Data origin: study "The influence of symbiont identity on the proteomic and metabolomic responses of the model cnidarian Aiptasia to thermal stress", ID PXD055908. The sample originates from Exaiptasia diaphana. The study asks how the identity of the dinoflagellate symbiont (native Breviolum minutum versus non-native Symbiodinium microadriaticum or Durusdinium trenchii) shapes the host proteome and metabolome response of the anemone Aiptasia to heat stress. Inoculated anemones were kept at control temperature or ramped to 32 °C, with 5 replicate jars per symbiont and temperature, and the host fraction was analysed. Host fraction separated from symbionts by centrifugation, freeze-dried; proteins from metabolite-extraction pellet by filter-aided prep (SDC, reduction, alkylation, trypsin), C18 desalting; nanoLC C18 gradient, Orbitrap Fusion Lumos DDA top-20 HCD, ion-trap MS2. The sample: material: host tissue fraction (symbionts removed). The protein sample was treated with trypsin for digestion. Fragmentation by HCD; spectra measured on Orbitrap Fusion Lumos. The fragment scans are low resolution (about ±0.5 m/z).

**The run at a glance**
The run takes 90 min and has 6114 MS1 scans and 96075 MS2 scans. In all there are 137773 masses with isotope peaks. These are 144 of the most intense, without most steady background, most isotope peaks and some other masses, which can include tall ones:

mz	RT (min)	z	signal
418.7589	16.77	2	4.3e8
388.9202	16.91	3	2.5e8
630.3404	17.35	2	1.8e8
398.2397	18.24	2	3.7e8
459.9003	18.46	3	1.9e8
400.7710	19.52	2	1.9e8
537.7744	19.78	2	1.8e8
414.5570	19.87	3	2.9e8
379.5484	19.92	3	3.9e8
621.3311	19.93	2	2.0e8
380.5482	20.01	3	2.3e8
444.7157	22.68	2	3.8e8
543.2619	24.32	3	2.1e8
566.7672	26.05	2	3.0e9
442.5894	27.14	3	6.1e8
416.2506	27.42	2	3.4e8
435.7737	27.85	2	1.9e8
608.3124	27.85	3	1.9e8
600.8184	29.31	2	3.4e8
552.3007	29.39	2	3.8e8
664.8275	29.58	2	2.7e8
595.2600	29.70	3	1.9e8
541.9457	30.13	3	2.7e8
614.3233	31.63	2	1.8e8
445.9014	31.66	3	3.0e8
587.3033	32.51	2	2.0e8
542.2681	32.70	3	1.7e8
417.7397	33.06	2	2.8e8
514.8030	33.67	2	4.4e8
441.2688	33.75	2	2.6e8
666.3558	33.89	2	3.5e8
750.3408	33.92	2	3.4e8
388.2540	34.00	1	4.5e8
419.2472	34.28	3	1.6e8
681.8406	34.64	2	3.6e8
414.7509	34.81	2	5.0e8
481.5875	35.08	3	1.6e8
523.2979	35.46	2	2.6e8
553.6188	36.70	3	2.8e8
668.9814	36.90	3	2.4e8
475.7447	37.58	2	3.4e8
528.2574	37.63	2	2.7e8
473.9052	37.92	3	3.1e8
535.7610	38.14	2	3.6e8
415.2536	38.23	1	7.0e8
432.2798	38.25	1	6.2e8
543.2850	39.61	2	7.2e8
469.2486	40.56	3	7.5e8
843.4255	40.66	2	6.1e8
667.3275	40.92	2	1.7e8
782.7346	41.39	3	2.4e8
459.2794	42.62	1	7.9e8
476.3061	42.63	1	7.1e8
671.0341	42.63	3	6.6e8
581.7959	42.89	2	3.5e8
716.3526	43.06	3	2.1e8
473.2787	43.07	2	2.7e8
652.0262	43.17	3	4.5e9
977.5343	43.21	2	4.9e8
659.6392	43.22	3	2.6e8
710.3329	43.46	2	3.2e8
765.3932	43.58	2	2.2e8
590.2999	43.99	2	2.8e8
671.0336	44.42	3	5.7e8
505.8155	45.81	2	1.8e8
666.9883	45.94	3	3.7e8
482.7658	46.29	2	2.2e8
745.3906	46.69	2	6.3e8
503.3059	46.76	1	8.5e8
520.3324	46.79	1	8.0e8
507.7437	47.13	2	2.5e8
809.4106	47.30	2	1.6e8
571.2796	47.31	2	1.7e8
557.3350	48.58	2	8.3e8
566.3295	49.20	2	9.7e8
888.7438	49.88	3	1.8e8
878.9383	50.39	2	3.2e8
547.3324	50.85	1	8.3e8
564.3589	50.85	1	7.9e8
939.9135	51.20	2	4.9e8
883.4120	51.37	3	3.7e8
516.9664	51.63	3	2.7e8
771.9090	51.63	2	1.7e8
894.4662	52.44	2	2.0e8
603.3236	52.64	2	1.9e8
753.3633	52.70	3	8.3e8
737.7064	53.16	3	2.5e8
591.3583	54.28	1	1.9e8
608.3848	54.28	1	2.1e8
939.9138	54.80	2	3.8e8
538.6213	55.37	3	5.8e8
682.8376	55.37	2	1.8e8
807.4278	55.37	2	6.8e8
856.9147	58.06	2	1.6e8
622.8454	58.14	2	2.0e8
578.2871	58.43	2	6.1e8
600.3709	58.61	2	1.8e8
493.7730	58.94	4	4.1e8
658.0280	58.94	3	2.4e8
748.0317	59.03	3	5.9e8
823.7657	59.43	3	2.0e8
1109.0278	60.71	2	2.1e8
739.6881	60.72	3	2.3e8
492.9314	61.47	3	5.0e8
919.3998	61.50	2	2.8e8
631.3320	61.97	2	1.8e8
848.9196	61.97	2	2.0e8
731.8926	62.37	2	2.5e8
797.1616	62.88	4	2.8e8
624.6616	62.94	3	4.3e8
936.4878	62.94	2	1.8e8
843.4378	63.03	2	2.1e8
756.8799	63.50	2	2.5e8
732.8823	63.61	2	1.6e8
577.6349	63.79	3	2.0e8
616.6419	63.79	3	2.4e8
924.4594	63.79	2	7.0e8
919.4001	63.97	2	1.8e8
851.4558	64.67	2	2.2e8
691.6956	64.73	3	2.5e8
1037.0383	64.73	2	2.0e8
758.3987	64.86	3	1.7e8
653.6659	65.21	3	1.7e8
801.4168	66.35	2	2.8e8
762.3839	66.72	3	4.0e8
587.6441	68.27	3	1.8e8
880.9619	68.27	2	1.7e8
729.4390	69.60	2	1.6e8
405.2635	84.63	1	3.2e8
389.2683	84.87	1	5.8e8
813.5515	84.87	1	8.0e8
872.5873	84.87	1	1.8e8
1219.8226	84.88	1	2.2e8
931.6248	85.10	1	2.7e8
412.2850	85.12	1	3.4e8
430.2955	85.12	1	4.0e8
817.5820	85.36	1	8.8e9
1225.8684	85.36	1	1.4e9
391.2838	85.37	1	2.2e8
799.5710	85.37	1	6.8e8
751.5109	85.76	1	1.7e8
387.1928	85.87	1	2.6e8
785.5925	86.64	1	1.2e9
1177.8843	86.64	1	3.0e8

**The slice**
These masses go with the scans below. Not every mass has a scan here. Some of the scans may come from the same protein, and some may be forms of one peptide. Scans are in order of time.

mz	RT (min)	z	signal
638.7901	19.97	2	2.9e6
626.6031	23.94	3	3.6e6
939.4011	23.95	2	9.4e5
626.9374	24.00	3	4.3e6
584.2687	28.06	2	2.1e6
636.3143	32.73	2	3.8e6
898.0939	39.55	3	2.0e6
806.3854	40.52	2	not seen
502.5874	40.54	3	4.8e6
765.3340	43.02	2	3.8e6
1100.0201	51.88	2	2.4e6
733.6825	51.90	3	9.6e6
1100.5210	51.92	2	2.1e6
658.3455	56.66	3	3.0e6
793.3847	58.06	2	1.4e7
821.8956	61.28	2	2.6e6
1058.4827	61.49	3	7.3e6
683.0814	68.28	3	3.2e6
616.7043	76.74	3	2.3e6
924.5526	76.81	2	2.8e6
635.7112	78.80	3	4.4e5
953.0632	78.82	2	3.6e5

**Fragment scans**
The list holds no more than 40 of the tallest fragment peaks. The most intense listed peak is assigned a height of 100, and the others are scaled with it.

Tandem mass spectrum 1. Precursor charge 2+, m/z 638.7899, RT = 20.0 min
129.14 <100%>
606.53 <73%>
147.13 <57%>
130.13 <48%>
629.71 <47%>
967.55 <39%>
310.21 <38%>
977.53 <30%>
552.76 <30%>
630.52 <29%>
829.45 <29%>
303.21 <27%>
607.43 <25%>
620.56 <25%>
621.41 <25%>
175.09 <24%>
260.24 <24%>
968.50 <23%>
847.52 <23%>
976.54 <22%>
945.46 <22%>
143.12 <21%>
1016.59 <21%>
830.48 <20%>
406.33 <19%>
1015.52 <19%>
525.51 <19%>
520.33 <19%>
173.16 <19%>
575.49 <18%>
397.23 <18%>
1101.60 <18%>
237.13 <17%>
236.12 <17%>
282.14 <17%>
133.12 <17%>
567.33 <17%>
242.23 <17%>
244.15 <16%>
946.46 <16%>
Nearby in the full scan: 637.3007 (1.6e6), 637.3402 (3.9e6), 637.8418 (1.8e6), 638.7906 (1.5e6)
Identified fragments:
| m/z | ion |
|---|---|
| 129.14 | y1-18 |
| 147.13 | y1 |
| 629.71 | precursor-18^2 |
| 967.55 | y8 |
| 310.21 | b2 |
| 552.76 | y9^2 |
| 968.50 | y8 iso1 |
| 406.33 | y3 |
| 520.33 | y4 |
| 173.16 | b1 |
| 397.23 | b3 |
| 282.14 | a2 |
Peptide call: (+57.02)-DHSNFVNC(+57.02)VK
Assignment confidence: 50%
Runners-up: D(+57.02)HSNFVNC(+57.02)VK 20%; DH(+57.02)SNFVNC(+57.02)VK 20%
The doubt is over which residue is modified.
Protein: Actin-interacting protein 1 (A0A913X0L7)

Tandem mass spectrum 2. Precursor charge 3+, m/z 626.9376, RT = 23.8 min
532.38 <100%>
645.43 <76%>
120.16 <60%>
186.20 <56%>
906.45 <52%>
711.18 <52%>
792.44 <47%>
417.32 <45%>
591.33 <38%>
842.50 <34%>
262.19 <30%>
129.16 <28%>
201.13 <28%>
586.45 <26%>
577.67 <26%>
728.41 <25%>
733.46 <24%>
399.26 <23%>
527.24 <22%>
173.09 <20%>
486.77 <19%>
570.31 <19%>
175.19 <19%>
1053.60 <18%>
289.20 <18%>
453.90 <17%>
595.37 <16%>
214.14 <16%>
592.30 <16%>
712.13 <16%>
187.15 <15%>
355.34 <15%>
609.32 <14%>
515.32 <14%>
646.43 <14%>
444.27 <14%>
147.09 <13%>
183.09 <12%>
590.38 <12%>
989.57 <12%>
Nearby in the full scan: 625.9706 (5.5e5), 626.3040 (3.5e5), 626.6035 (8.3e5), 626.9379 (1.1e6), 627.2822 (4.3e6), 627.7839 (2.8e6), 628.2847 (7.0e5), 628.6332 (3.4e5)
Identified fragments:
| m/z | ion |
|---|---|
| 186.20 | a2 |
| 711.18 | y12^2 |
| 129.16 | y1-18 |
| 201.13 | y2-17 |
| 733.46 | y6 |
| 527.24 | a5 |
| 570.31 | y5 |
| 214.14 | b2 |
| 355.34 | y3 |
| 147.09 | y1 |
Peptide call: NVEDPTDC(+57.02)DVYSQHAK isolated at M+1
Assignment confidence: 90%
Protein: Actin-interacting protein 1 (A0A913X0L7)

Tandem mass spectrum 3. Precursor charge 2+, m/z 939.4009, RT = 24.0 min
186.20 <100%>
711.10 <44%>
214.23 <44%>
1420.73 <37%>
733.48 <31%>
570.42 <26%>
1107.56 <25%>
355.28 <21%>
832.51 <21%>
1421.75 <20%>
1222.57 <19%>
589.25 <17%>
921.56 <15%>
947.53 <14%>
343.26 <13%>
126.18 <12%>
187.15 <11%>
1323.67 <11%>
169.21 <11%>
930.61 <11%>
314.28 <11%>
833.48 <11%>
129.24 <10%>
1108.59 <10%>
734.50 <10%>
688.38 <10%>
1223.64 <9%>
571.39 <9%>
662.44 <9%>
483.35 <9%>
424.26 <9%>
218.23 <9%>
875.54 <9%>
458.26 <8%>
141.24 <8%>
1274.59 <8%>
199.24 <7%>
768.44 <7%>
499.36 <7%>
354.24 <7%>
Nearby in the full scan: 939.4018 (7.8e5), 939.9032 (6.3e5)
Identified fragments:
| m/z | ion |
|---|---|
| 186.20 | a2 |
| 711.10 | y12^2 |
| 214.23 | b2 |
| 1420.73 | y12 |
| 733.48 | y6 |
| 570.42 | y5 |
| 1107.56 | y9 |
| 355.28 | y3 |
| 832.51 | y7 |
| 1421.75 | y12 iso1 |
| 1222.57 | y10 |
| 947.53 | y8 |
| 343.26 | b3 |
| 1323.67 | y11 |
| 930.61 | precursor-18^2 |
| 833.48 | y7 iso1 |
| 129.24 | y1-18 |
| 1108.59 | y9 iso1 |
| 734.50 | y6 iso1 |
| 1223.64 | y10 iso1 |
| 571.39 | y5 iso1 |
| 662.44 | y11^2 |
| 483.35 | y4 |
| 218.23 | y2 |
| 458.26 | b4 |
| 768.44 | y13^2 |
Peptide call: NVEDPTDC(+57.02)DVYSQHAK
Assignment confidence: 99%
Protein: Actin-interacting protein 1 (A0A913X0L7)

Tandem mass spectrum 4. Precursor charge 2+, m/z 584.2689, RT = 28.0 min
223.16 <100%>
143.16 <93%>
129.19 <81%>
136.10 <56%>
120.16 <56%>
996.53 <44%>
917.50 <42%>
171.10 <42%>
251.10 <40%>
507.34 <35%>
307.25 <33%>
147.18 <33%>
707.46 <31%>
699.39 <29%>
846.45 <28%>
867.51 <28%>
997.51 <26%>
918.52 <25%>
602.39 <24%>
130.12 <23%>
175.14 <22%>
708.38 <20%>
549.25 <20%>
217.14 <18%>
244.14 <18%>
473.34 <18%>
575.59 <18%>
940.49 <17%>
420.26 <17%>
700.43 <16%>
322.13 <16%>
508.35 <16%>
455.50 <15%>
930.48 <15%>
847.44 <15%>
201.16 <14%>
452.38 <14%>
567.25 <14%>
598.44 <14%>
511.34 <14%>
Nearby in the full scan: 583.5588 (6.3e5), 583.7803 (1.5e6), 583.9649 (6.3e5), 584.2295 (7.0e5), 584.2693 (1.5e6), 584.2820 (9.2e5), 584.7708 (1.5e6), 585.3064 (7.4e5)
Identified fragments:
| m/z | ion |
|---|---|
| 223.16 | a2 |
| 129.19 | y1-18 |
| 136.10 | imm(Y) |
| 120.16 | imm(F) |
| 917.50 | y8 |
| 251.10 | b2 |
| 147.18 | y1 |
| 699.39 | y6 |
| 846.45 | y7 |
| 918.52 | y8 iso1 |
| 575.59 | precursor-18^2 |
| 700.43 | y6 iso1 |
| 322.13 | b3 |
| 847.44 | y7 iso1 |
| 511.34 | y4 |
Peptide call: SYAFSTSNYK
Assignment confidence: 99%
Protein: Actin-interacting protein 1 (A0A913X0L7)

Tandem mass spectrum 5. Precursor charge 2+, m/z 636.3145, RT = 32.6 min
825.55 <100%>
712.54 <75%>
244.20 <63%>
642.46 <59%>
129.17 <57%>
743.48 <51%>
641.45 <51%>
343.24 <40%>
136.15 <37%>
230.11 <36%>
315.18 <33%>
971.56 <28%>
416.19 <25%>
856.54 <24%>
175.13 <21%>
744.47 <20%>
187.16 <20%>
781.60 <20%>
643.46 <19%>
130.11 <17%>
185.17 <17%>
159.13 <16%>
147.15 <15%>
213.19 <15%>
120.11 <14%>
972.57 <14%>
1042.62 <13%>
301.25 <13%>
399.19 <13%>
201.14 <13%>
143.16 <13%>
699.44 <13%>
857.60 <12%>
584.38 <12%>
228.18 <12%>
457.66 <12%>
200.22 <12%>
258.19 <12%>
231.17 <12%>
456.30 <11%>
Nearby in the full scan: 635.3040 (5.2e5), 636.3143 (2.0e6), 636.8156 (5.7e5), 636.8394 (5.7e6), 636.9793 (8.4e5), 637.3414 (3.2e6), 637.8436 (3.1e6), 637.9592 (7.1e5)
Identified fragments:
| m/z | ion |
|---|---|
| 642.46 | y5 |
| 743.48 | y6 |
| 230.11 | b2 |
| 971.56 | y8 |
| 416.19 | b4 |
| 856.54 | y7 |
| 175.13 | y1 |
| 744.47 | y6 iso1 |
| 643.46 | y5 iso1 |
| 213.19 | b2-17 |
| 972.57 | y8 iso1 |
| 1042.62 | y9 |
| 301.25 | b3 |
| 399.19 | b4-17 |
| 857.60 | y7 iso1 |
Peptide call: DNADITPEQLR
Assignment confidence: 99%
Protein: Acetyl-coenzyme A synthetase (A0A913XKK6)

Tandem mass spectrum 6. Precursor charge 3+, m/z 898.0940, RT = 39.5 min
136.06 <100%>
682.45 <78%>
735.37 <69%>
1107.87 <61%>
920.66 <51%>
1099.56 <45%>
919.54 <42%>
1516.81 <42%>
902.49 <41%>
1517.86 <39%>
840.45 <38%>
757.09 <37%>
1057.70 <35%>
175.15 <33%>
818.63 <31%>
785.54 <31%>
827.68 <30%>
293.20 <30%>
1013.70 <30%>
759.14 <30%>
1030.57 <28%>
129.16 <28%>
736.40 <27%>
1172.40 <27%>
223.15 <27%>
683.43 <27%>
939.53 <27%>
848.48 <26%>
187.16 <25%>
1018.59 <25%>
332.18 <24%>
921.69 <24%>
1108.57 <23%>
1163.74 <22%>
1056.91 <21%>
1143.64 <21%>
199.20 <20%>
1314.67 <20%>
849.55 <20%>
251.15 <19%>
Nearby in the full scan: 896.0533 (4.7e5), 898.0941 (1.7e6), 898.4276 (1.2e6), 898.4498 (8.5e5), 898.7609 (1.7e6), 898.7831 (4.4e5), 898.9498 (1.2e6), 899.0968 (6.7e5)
Identified fragments:
| m/z | ion |
|---|---|
| 136.06 | imm(Y) |
| 735.37 | y7 |
| 1107.87 | y22^2 |
| 920.66 | y18^2 |
| 919.54 | y9 |
| 1516.81 | y15 |
| 902.49 | y9-17 |
| 1517.86 | y15 iso1 |
| 175.15 | y1 |
| 818.63 | y16-18^2 |
| 827.68 | y16^2 |
| 1013.70 | y20^2 |
| 759.14 | y15^2 |
| 1172.40 | y23^2 |
| 848.48 | y8 |
| 187.16 | b2 |
| 1018.59 | y10 |
| 332.18 | b3-18 |
| 1056.91 | y21^2 |
Peptide call: VSYETSSVSVHPGQSEVAIGSATEDR
Assignment confidence: 99%
Protein: Actin-interacting protein 1 (A0A913X0L7)

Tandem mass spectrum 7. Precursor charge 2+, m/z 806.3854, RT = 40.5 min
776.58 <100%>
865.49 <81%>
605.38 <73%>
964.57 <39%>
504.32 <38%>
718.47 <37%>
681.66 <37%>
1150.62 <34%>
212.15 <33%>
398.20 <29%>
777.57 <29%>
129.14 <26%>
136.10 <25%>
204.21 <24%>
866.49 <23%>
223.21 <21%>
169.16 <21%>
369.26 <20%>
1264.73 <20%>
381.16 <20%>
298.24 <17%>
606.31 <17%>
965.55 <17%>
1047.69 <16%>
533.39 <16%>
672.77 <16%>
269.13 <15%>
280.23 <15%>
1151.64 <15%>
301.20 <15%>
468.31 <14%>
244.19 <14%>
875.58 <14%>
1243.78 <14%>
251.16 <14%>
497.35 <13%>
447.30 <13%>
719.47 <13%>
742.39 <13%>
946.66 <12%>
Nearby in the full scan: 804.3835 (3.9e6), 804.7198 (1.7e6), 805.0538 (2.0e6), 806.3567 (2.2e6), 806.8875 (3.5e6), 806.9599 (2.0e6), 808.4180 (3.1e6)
Identified fragments:
| m/z | ion |
|---|---|
| 865.49 | y9 |
| 605.38 | y7 |
| 964.57 | y10 |
| 504.32 | y6 |
| 718.47 | y8 |
| 681.66 | y14^2 |
| 1150.62 | y12 |
| 129.14 | y1-18 |
| 204.21 | y2 |
| 866.49 | y9 iso1 |
| 223.21 | a2 |
| 1264.73 | y13 |
| 606.31 | y7 iso1 |
| 965.55 | y10 iso1 |
| 1151.64 | y12 iso1 |
| 301.20 | y3-18 |
| 251.16 | b2 |
| 447.30 | y5 |
| 719.47 | y8 iso1 |
| 946.66 | y10-18 |
Peptide call: YSPNGEVFITGGADGK
Assignment confidence: 99%
Protein: Actin-interacting protein 1 (A0A913X0L7)

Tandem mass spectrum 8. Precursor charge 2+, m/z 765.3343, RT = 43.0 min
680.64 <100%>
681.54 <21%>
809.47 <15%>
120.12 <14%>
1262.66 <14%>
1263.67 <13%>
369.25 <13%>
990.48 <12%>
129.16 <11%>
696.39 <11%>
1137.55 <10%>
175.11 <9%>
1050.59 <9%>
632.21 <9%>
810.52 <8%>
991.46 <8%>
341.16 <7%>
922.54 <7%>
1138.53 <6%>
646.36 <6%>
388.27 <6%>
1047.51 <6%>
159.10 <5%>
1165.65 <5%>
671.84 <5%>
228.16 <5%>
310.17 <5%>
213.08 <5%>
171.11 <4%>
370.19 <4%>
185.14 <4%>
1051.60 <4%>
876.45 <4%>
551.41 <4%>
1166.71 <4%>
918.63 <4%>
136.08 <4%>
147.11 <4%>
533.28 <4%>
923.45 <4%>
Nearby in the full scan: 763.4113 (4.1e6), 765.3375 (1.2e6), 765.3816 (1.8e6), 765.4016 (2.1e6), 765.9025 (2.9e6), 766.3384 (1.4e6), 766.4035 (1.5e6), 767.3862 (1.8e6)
Identified fragments:
| m/z | ion |
|---|---|
| 120.12 | imm(F) |
| 369.25 | y3 |
| 990.48 | y8 |
| 1137.55 | y9 |
| 175.11 | y1 |
| 991.46 | y8 iso1 |
| 1138.53 | y9 iso1 |
| 646.36 | y5 |
| 1047.51 | b9 |
| 159.10 | b2 |
| 228.16 | b3-18 |
| 370.19 | y3 iso1 |
| 876.45 | y7 |
| 136.08 | imm(Y) |
Peptide call: ASSFFNDDYNPPR
Assignment confidence: 99%
Protein: Acetyl-coenzyme A synthetase (A0A913XKK6)

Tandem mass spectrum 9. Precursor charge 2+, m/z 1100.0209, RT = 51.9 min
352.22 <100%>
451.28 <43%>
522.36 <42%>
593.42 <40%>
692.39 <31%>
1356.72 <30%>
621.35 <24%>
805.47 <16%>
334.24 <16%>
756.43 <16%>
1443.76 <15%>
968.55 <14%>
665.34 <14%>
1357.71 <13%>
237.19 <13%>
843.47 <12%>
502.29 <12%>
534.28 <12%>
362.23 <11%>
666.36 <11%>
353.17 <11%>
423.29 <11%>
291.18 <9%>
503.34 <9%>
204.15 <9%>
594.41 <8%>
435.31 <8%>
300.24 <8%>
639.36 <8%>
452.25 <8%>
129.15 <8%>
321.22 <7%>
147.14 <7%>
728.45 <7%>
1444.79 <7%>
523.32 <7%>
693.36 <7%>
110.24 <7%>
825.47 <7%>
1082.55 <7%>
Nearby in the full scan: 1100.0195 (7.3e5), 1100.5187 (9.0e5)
Identified fragments:
| m/z | ion |
|---|---|
| 352.22 | b3 |
| 451.28 | b4 |
| 522.36 | b5 |
| 593.42 | b6 |
| 692.39 | y8 |
| 1356.72 | y14 |
| 621.35 | y7 |
| 805.47 | y9 |
| 334.24 | b3-18 |
| 756.43 | b7 |
| 1443.76 | y15 |
| 968.55 | y10 |
| 1357.71 | y14 iso1 |
| 843.47 | b8 |
| 534.28 | y6 |
| 362.23 | y4 |
| 353.17 | b3 iso1 |
| 423.29 | a4 |
| 291.18 | y3 |
| 204.15 | y2 |
| 594.41 | b6 iso1 |
| 452.25 | b4 iso1 |
| 129.15 | y1-18 |
| 147.14 | y1 |
| 728.45 | a7 |
| 1444.79 | y15 iso1 |
| 523.32 | b5 iso1 |
| 693.36 | y8 iso1 |
| 110.24 | imm(H) |
| 825.47 | b8-18 |
Peptide call: DVHVAAYSPSGFYIASGDASGK
Assignment confidence: 99%
Protein: Actin-interacting protein 1 (A0A913X0L7)

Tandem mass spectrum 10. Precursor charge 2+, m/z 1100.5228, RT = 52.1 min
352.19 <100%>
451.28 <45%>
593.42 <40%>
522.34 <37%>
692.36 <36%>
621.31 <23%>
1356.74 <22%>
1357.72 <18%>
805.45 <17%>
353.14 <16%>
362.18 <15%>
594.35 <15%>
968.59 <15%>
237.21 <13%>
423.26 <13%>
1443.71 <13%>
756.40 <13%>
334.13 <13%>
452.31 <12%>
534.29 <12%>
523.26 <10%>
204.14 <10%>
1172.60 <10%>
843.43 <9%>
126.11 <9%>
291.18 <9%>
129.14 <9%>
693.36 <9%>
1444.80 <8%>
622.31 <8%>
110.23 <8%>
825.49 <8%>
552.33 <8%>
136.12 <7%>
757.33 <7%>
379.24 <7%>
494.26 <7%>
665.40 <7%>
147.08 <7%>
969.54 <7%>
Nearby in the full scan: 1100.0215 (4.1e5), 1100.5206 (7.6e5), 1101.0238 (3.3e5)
Identified fragments:
| m/z | ion |
|---|---|
| 352.19 | b3 |
| 451.28 | b4 |
| 593.42 | b6 |
| 522.34 | b5 |
| 692.36 | y8 |
| 621.31 | y7 |
| 1356.74 | y14 |
| 1357.72 | y14 iso1 |
| 805.45 | y9 |
| 353.14 | b3 iso1 |
| 362.18 | y4 |
| 594.35 | b6 iso1 |
| 968.59 | y10 |
| 423.26 | a4 |
| 1443.71 | y15 |
| 756.40 | b7 |
| 334.13 | b3-18 |
| 452.31 | b4 iso1 |
| 534.29 | y6 |
| 523.26 | b5 iso1 |
| 204.14 | y2 |
| 1172.60 | y12 |
| 843.43 | b8 |
| 291.18 | y3 |
| 129.14 | y1-18 |
| 693.36 | y8 iso1 |
| 1444.80 | y15 iso1 |
| 622.31 | y7 iso1 |
| 110.23 | imm(H) |
| 825.49 | b8-18 |
| 136.12 | imm(Y) |
| 757.33 | b7 iso1 |
| 494.26 | a5 |
| 147.08 | y1 |
| 969.54 | y10 iso1 |
Peptide call: DVHVAAYSPSGFYIASGDASGK isolated at M+1
Assignment confidence: 99%
Protein: Actin-interacting protein 1 (A0A913X0L7)

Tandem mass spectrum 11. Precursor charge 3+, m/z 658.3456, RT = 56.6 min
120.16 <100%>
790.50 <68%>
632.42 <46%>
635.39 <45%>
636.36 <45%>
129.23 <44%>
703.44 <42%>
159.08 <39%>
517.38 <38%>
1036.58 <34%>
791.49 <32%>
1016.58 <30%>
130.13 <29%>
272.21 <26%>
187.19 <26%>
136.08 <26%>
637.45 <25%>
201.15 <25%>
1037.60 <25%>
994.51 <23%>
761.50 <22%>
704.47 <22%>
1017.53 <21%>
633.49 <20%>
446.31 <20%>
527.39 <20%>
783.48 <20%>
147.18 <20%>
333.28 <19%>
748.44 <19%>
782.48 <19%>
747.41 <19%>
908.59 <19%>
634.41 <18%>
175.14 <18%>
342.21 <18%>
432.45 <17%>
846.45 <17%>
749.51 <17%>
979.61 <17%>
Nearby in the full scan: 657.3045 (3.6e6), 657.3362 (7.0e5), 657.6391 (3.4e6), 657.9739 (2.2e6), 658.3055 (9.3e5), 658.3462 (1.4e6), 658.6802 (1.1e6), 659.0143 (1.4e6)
Identified fragments:
| m/z | ion |
|---|---|
| 120.16 | imm(F) |
| 790.50 | y8 |
| 632.42 | y6 |
| 703.44 | y7 |
| 517.38 | y5 |
| 1036.58 | b11 |
| 791.49 | y8 iso1 |
| 1037.60 | b11 iso1 |
| 994.51 | y10 |
| 761.50 | b8 |
| 704.47 | y7 iso1 |
| 633.49 | y6 iso1 |
| 446.31 | y4 |
| 333.28 | y3 |
| 908.59 | b9 |
| 175.14 | y1 |
| 979.61 | b10 |
Peptide call: IGAPHSVVFAGFSADALASR
Assignment confidence: 99%
Protein: Acetyl-coenzyme A synthetase (A0A913XKK6)

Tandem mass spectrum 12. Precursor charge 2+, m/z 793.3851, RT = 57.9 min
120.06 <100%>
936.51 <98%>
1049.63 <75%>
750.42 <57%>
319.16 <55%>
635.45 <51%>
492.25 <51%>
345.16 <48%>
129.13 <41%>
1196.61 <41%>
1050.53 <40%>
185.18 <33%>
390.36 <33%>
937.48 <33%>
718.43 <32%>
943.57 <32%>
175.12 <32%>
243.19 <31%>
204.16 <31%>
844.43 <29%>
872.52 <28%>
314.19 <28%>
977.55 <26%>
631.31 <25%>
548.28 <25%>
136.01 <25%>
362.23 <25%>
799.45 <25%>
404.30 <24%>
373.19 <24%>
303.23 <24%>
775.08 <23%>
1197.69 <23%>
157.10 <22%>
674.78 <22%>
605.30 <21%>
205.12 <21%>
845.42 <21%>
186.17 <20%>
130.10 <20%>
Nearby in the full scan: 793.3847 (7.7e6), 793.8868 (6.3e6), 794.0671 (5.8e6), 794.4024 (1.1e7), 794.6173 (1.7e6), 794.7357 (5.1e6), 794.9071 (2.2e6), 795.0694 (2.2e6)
Identified fragments:
| m/z | ion |
|---|---|
| 936.51 | y9 |
| 1049.63 | y10 |
| 750.42 | y8 |
| 319.16 | b3 |
| 635.45 | y7 |
| 129.13 | y1-18 |
| 1196.61 | y11 |
| 1050.53 | y10 iso1 |
| 390.36 | b4 |
| 937.48 | y9 iso1 |
| 204.16 | y2 |
| 548.28 | y6 |
| 362.23 | a4 |
| 404.30 | y4 |
| 373.19 | b4-17 |
| 303.23 | y3 |
| 1197.69 | y11 iso1 |
| 205.12 | b2 |
Peptide call: FGNAFLWDSGSTVGK
Assignment confidence: 99%
Protein: Actin-interacting protein 1 (A0A913X0L7)

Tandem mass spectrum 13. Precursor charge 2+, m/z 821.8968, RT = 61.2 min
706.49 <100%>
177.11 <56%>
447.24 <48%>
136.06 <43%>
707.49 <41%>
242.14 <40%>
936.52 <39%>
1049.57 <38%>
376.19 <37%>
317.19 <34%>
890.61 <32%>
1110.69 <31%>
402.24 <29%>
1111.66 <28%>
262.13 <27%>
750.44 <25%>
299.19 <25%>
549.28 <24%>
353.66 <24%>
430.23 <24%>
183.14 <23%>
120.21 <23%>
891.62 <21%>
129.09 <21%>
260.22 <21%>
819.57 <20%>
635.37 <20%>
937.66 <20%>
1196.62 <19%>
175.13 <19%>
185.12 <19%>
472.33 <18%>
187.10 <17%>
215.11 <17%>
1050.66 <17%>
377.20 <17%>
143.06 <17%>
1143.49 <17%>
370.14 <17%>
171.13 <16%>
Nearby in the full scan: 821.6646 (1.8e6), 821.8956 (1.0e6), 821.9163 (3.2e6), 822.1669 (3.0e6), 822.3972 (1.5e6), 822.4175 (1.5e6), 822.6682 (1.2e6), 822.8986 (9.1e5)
Against scan 12, the neutral mass is about 57.02 Da heavier. Recurring here: scan 12's y7, y8, y9, y10 and y11. Shifted by that mass: that scan's b2 to 262.13, b3 to 376.19, b4 to 447.24.
Identified fragments:
| m/z | ion |
|---|---|
| 177.11 | a1 |
| 447.24 | b4 |
| 936.52 | y9 |
| 1049.57 | y10 |
| 376.19 | b3 |
| 262.13 | b2 |
| 750.44 | y8 |
| 430.23 | b4-17 |
| 120.21 | imm(F) |
| 129.09 | y1-18 |
| 635.37 | y7 |
| 937.66 | y9 iso1 |
| 1196.62 | y11 |
| 187.10 | y2-17 |
| 1050.66 | y10 iso1 |
Peptide call: (+57.02)-FGNAFLWDSGSTVGK
Assignment confidence: 65%
Protein: Actin-interacting protein 1 (A0A913X0L7), if the peptide is right

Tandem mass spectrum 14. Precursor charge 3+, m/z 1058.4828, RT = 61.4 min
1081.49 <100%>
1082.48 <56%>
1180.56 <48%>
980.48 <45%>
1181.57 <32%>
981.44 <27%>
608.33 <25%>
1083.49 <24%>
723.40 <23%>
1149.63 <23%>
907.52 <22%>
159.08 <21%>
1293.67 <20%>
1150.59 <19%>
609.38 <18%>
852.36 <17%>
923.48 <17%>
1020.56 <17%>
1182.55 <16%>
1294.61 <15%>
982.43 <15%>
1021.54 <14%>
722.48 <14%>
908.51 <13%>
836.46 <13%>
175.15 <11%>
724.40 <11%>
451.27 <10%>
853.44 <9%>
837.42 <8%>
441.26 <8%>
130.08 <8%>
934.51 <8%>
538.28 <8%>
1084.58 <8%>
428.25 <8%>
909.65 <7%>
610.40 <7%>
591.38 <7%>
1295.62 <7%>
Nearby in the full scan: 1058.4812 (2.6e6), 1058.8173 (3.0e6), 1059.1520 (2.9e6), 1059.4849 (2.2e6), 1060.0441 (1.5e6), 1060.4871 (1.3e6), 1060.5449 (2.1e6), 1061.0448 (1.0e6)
Identified fragments:
| m/z | ion |
|---|---|
| 1081.49 | y9 |
| 1082.48 | y9 iso1 |
| 1180.56 | y10 |
| 980.48 | y8 |
| 1181.57 | y10 iso1 |
| 981.44 | y8 iso1 |
| 608.33 | y4 |
| 723.40 | y5 |
| 1149.63 | b12 |
| 907.52 | b10 |
| 159.08 | imm(W) |
| 1293.67 | y11 |
| 1150.59 | b12 iso1 |
| 852.36 | y6 |
| 923.48 | y7 |
| 1020.56 | b11 |
| 1294.61 | y11 iso1 |
| 722.48 | b8 |
| 908.51 | b10 iso1 |
| 836.46 | b9 |
| 175.15 | y1 |
| 724.40 | y5 iso1 |
| 451.27 | b5 |
| 853.44 | y6 iso1 |
| 837.42 | b9 iso1 |
| 538.28 | b6 |
Peptide call: GAHNASALNALEWTDNNTLVTGAEDC(+57.02)C(+57.02)LR
Assignment confidence: 99%
Protein: Actin-interacting protein 1 (A0A913X0L7)

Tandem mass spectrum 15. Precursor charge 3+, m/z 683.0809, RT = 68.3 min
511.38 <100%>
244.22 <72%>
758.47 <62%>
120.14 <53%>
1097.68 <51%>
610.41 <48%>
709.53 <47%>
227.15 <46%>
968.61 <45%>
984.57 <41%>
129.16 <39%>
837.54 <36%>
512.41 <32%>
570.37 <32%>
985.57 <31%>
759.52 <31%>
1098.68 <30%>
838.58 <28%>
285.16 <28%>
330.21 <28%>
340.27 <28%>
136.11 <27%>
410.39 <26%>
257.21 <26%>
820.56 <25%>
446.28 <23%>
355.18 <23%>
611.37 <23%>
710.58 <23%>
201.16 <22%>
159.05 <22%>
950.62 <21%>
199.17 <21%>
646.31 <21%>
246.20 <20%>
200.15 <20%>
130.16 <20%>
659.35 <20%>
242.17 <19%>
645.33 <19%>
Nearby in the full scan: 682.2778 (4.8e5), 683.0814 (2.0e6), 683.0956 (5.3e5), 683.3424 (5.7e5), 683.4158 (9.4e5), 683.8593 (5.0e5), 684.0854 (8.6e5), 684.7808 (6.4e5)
Identified fragments:
| m/z | ion |
|---|---|
| 511.38 | y5 |
| 244.22 | y2 |
| 758.47 | b8 |
| 120.14 | imm(F) |
| 1097.68 | b11 |
| 610.41 | y6 |
| 709.53 | y7 |
| 227.15 | y2-17 |
| 984.57 | b10 |
| 129.16 | y1-18 |
| 837.54 | y8 |
| 512.41 | y5 iso1 |
| 570.37 | b6-18 |
| 985.57 | b10 iso1 |
| 759.52 | b8 iso1 |
| 1098.68 | b11 iso1 |
| 330.21 | b7^2 |
| 340.27 | y3-17 |
| 820.56 | y8-17 |
| 355.18 | y7^2 |
| 611.37 | y6 iso1 |
| 710.58 | y7 iso1 |
| 950.62 | y9 |
| 659.35 | b7 |
| 645.33 | y12^2 |
Peptide call: AKIGAFAVPEIIQVVPGLPK
Assignment confidence: 99%
Protein: Acetyl-coenzyme A synthetase (A0A913XKK6)

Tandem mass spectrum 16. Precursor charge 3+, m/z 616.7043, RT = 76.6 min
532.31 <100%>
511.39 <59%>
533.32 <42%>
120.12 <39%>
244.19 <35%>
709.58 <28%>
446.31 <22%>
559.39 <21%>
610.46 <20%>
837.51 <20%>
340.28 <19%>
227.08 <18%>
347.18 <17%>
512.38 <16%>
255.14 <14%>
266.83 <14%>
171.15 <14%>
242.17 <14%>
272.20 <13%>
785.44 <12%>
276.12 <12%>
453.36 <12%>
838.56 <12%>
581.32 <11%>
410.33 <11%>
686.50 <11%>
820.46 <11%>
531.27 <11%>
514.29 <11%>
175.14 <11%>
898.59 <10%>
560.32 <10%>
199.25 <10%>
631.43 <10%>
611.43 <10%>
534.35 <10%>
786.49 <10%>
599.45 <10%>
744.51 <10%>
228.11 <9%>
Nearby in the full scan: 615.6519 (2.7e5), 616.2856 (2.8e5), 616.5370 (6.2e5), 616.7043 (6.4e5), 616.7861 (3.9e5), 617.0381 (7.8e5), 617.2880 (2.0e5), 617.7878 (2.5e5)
Relative to scan 15, the neutral mass is about 199.13 Da lighter. Shared peaks include scan 15's y2, y5, y6, y7 and y8. Moved by the same mass: that scan's b8 to 559.39 (b6 here), b10 to 785.44 (b8 here), b11 to 898.59 (b9 here).
Identified fragments:
| m/z | ion |
|---|---|
| 532.31 | y10^2 |
| 511.39 | y5 |
| 120.12 | imm(F) |
| 244.19 | y2 |
| 709.58 | y7 |
| 559.39 | b6 |
| 610.46 | y6 |
| 837.51 | y8 |
| 340.28 | y3-17 |
| 512.38 | y5 iso1 |
| 171.15 | b2 |
| 242.17 | b3 |
| 785.44 | b8 |
| 838.56 | y8 iso1 |
| 898.59 | b9 |
| 560.32 | b6 iso1 |
| 611.43 | y6 iso1 |
Peptide call: IGAFAVPEIIQVVPGLPK
Assignment confidence: 99%
Protein: Acetyl-coenzyme A synthetase (A0A913XKK6)

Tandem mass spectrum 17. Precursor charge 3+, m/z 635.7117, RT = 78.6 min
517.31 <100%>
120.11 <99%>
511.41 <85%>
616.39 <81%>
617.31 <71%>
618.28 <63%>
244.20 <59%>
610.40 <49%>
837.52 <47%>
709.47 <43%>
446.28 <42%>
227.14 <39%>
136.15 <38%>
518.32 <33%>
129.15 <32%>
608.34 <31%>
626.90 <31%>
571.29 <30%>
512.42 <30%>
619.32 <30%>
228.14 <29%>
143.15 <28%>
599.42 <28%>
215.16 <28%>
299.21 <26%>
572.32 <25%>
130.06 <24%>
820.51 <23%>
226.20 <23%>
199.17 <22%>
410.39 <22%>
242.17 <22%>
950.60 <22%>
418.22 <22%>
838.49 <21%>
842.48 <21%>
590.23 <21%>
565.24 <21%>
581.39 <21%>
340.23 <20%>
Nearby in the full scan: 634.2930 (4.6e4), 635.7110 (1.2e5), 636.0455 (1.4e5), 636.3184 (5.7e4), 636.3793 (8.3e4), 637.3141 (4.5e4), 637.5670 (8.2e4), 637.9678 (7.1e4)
Relative to scan 16, the neutral mass is about 57.02 Da heavier. Shared peaks include scan 16's y2, y5, y6, y7 and y8. Moved by the same mass: that scan's b3 to 299.21, b6 to 616.39, b8 to 842.48.
Identified fragments:
| m/z | ion |
|---|---|
| 517.31 | b5 |
| 120.11 | imm(F) |
| 511.41 | y5 |
| 616.39 | b6 |
| 244.20 | y2 |
| 610.40 | y6 |
| 837.52 | y8 |
| 709.47 | y7 |
| 446.28 | b4 |
| 227.14 | y2-17 |
| 518.32 | b5 iso1 |
| 129.15 | y1-18 |
| 512.42 | y5 iso1 |
| 143.15 | a1 |
| 299.21 | b3 |
| 820.51 | y8-17 |
| 226.20 | y2-18 |
| 950.60 | y9 |
| 838.49 | y8 iso1 |
| 842.48 | b8 |
| 340.23 | y3-17 |
Peptide call: (+57.02)-IGAFAVPEIIQVVPGLPK
Assignment confidence: 70%
Protein: Acetyl-coenzyme A synthetase (A0A913XKK6), if the peptide is right

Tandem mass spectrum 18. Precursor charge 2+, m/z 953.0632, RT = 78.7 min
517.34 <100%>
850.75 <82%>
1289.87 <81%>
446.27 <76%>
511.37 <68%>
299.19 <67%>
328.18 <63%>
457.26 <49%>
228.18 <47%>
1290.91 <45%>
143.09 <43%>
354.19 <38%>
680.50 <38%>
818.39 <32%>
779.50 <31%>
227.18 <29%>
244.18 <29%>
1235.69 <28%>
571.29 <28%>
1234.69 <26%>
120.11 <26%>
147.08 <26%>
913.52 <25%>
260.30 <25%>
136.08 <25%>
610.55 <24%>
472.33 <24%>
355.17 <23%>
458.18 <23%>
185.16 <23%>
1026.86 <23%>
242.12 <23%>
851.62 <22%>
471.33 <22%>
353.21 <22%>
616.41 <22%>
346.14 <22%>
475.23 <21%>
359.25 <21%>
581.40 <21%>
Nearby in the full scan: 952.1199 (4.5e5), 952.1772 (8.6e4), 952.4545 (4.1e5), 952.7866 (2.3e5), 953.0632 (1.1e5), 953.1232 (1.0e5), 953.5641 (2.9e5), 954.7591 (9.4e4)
Relative to scan 16, this peptide measures about 57.02 Da heavier. Shared peaks include that scan's y2, y5 and y6. Moved by the same mass: scan 16's b2 to 228.18, b3 to 299.19, b6 to 616.41.
Identified fragments:
| m/z | ion |
|---|---|
| 517.34 | b5 |
| 1289.87 | y12 |
| 446.27 | b4 |
| 511.37 | y5 |
| 299.19 | b3 |
| 228.18 | b2 |
| 1290.91 | y12 iso1 |
| 143.09 | a1 |
| 227.18 | y2-17 |
| 244.18 | y2 |
| 120.11 | imm(F) |
| 147.08 | y1 |
| 610.55 | y6 |
| 616.41 | b6 |
Peptide call: (+57.02)-IGAFAVPEIIQVVPGLPK
Assignment confidence: 75%
Protein: Acetyl-coenzyme A synthetase (A0A913XKK6), if the peptide is right

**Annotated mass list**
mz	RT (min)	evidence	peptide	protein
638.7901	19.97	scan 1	(+57.02)-DHSNFVNC(+57.02)VK (site uncertain)	Actin-interacting protein 1 (A0A913X0L7)
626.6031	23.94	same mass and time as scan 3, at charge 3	NVEDPTDC(+57.02)DVYSQHAK	Actin-interacting protein 1 (A0A913X0L7)
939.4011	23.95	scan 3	NVEDPTDC(+57.02)DVYSQHAK	Actin-interacting protein 1 (A0A913X0L7)
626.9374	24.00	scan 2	NVEDPTDC(+57.02)DVYSQHAK isolated at M+1	Actin-interacting protein 1 (A0A913X0L7)
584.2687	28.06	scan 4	SYAFSTSNYK	Actin-interacting protein 1 (A0A913X0L7)
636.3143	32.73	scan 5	DNADITPEQLR	Acetyl-coenzyme A synthetase (A0A913XKK6)
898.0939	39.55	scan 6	VSYETSSVSVHPGQSEVAIGSATEDR	Actin-interacting protein 1 (A0A913X0L7)
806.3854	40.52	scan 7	YSPNGEVFITGGADGK	Actin-interacting protein 1 (A0A913X0L7)
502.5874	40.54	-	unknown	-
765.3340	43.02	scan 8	ASSFFNDDYNPPR	Acetyl-coenzyme A synthetase (A0A913XKK6)
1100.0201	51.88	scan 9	DVHVAAYSPSGFYIASGDASGK	Actin-interacting protein 1 (A0A913X0L7)
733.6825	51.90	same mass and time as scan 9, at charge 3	DVHVAAYSPSGFYIASGDASGK	Actin-interacting protein 1 (A0A913X0L7)
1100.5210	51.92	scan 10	DVHVAAYSPSGFYIASGDASGK isolated at M+1	Actin-interacting protein 1 (A0A913X0L7)
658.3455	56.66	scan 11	IGAPHSVVFAGFSADALASR	Acetyl-coenzyme A synthetase (A0A913XKK6)
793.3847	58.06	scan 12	FGNAFLWDSGSTVGK	Actin-interacting protein 1 (A0A913X0L7)
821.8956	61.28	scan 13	(+57.02)-FGNAFLWDSGSTVGK (uncertain)	Actin-interacting protein 1 (A0A913X0L7), if the peptide is right
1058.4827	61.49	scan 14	GAHNASALNALEWTDNNTLVTGAEDC(+57.02)C(+57.02)LR	Actin-interacting protein 1 (A0A913X0L7)
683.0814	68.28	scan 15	AKIGAFAVPEIIQVVPGLPK	Acetyl-coenzyme A synthetase (A0A913XKK6)
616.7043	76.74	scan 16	IGAFAVPEIIQVVPGLPK	Acetyl-coenzyme A synthetase (A0A913XKK6)
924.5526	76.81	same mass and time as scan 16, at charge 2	IGAFAVPEIIQVVPGLPK	Acetyl-coenzyme A synthetase (A0A913XKK6)
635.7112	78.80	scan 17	(+57.02)-IGAFAVPEIIQVVPGLPK (uncertain)	Acetyl-coenzyme A synthetase (A0A913XKK6), if the peptide is right
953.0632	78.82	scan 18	(+57.02)-IGAFAVPEIIQVVPGLPK (uncertain)	Acetyl-coenzyme A synthetase (A0A913XKK6), if the peptide is right

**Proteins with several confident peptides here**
- Scans 1, 2, 3, 4, 6, 7, 9, 10, 12 and 14: 8 peptides of Actin-interacting protein 1 (A0A913X0L7). These scans cover residues 44-81, 127-141, 187-212, 443-468, 513-522 and 574-602 of its 608 residues. Scan 13 may belong here too.
- Scans 5, 8, 11, 15 and 16: 5 peptides of Acetyl-coenzyme A synthetase (A0A913XKK6). These scans cover residues 23-35, 173-192, 585-595 and 604-623 of its 676 residues. Scans 17 and 18 may belong here too.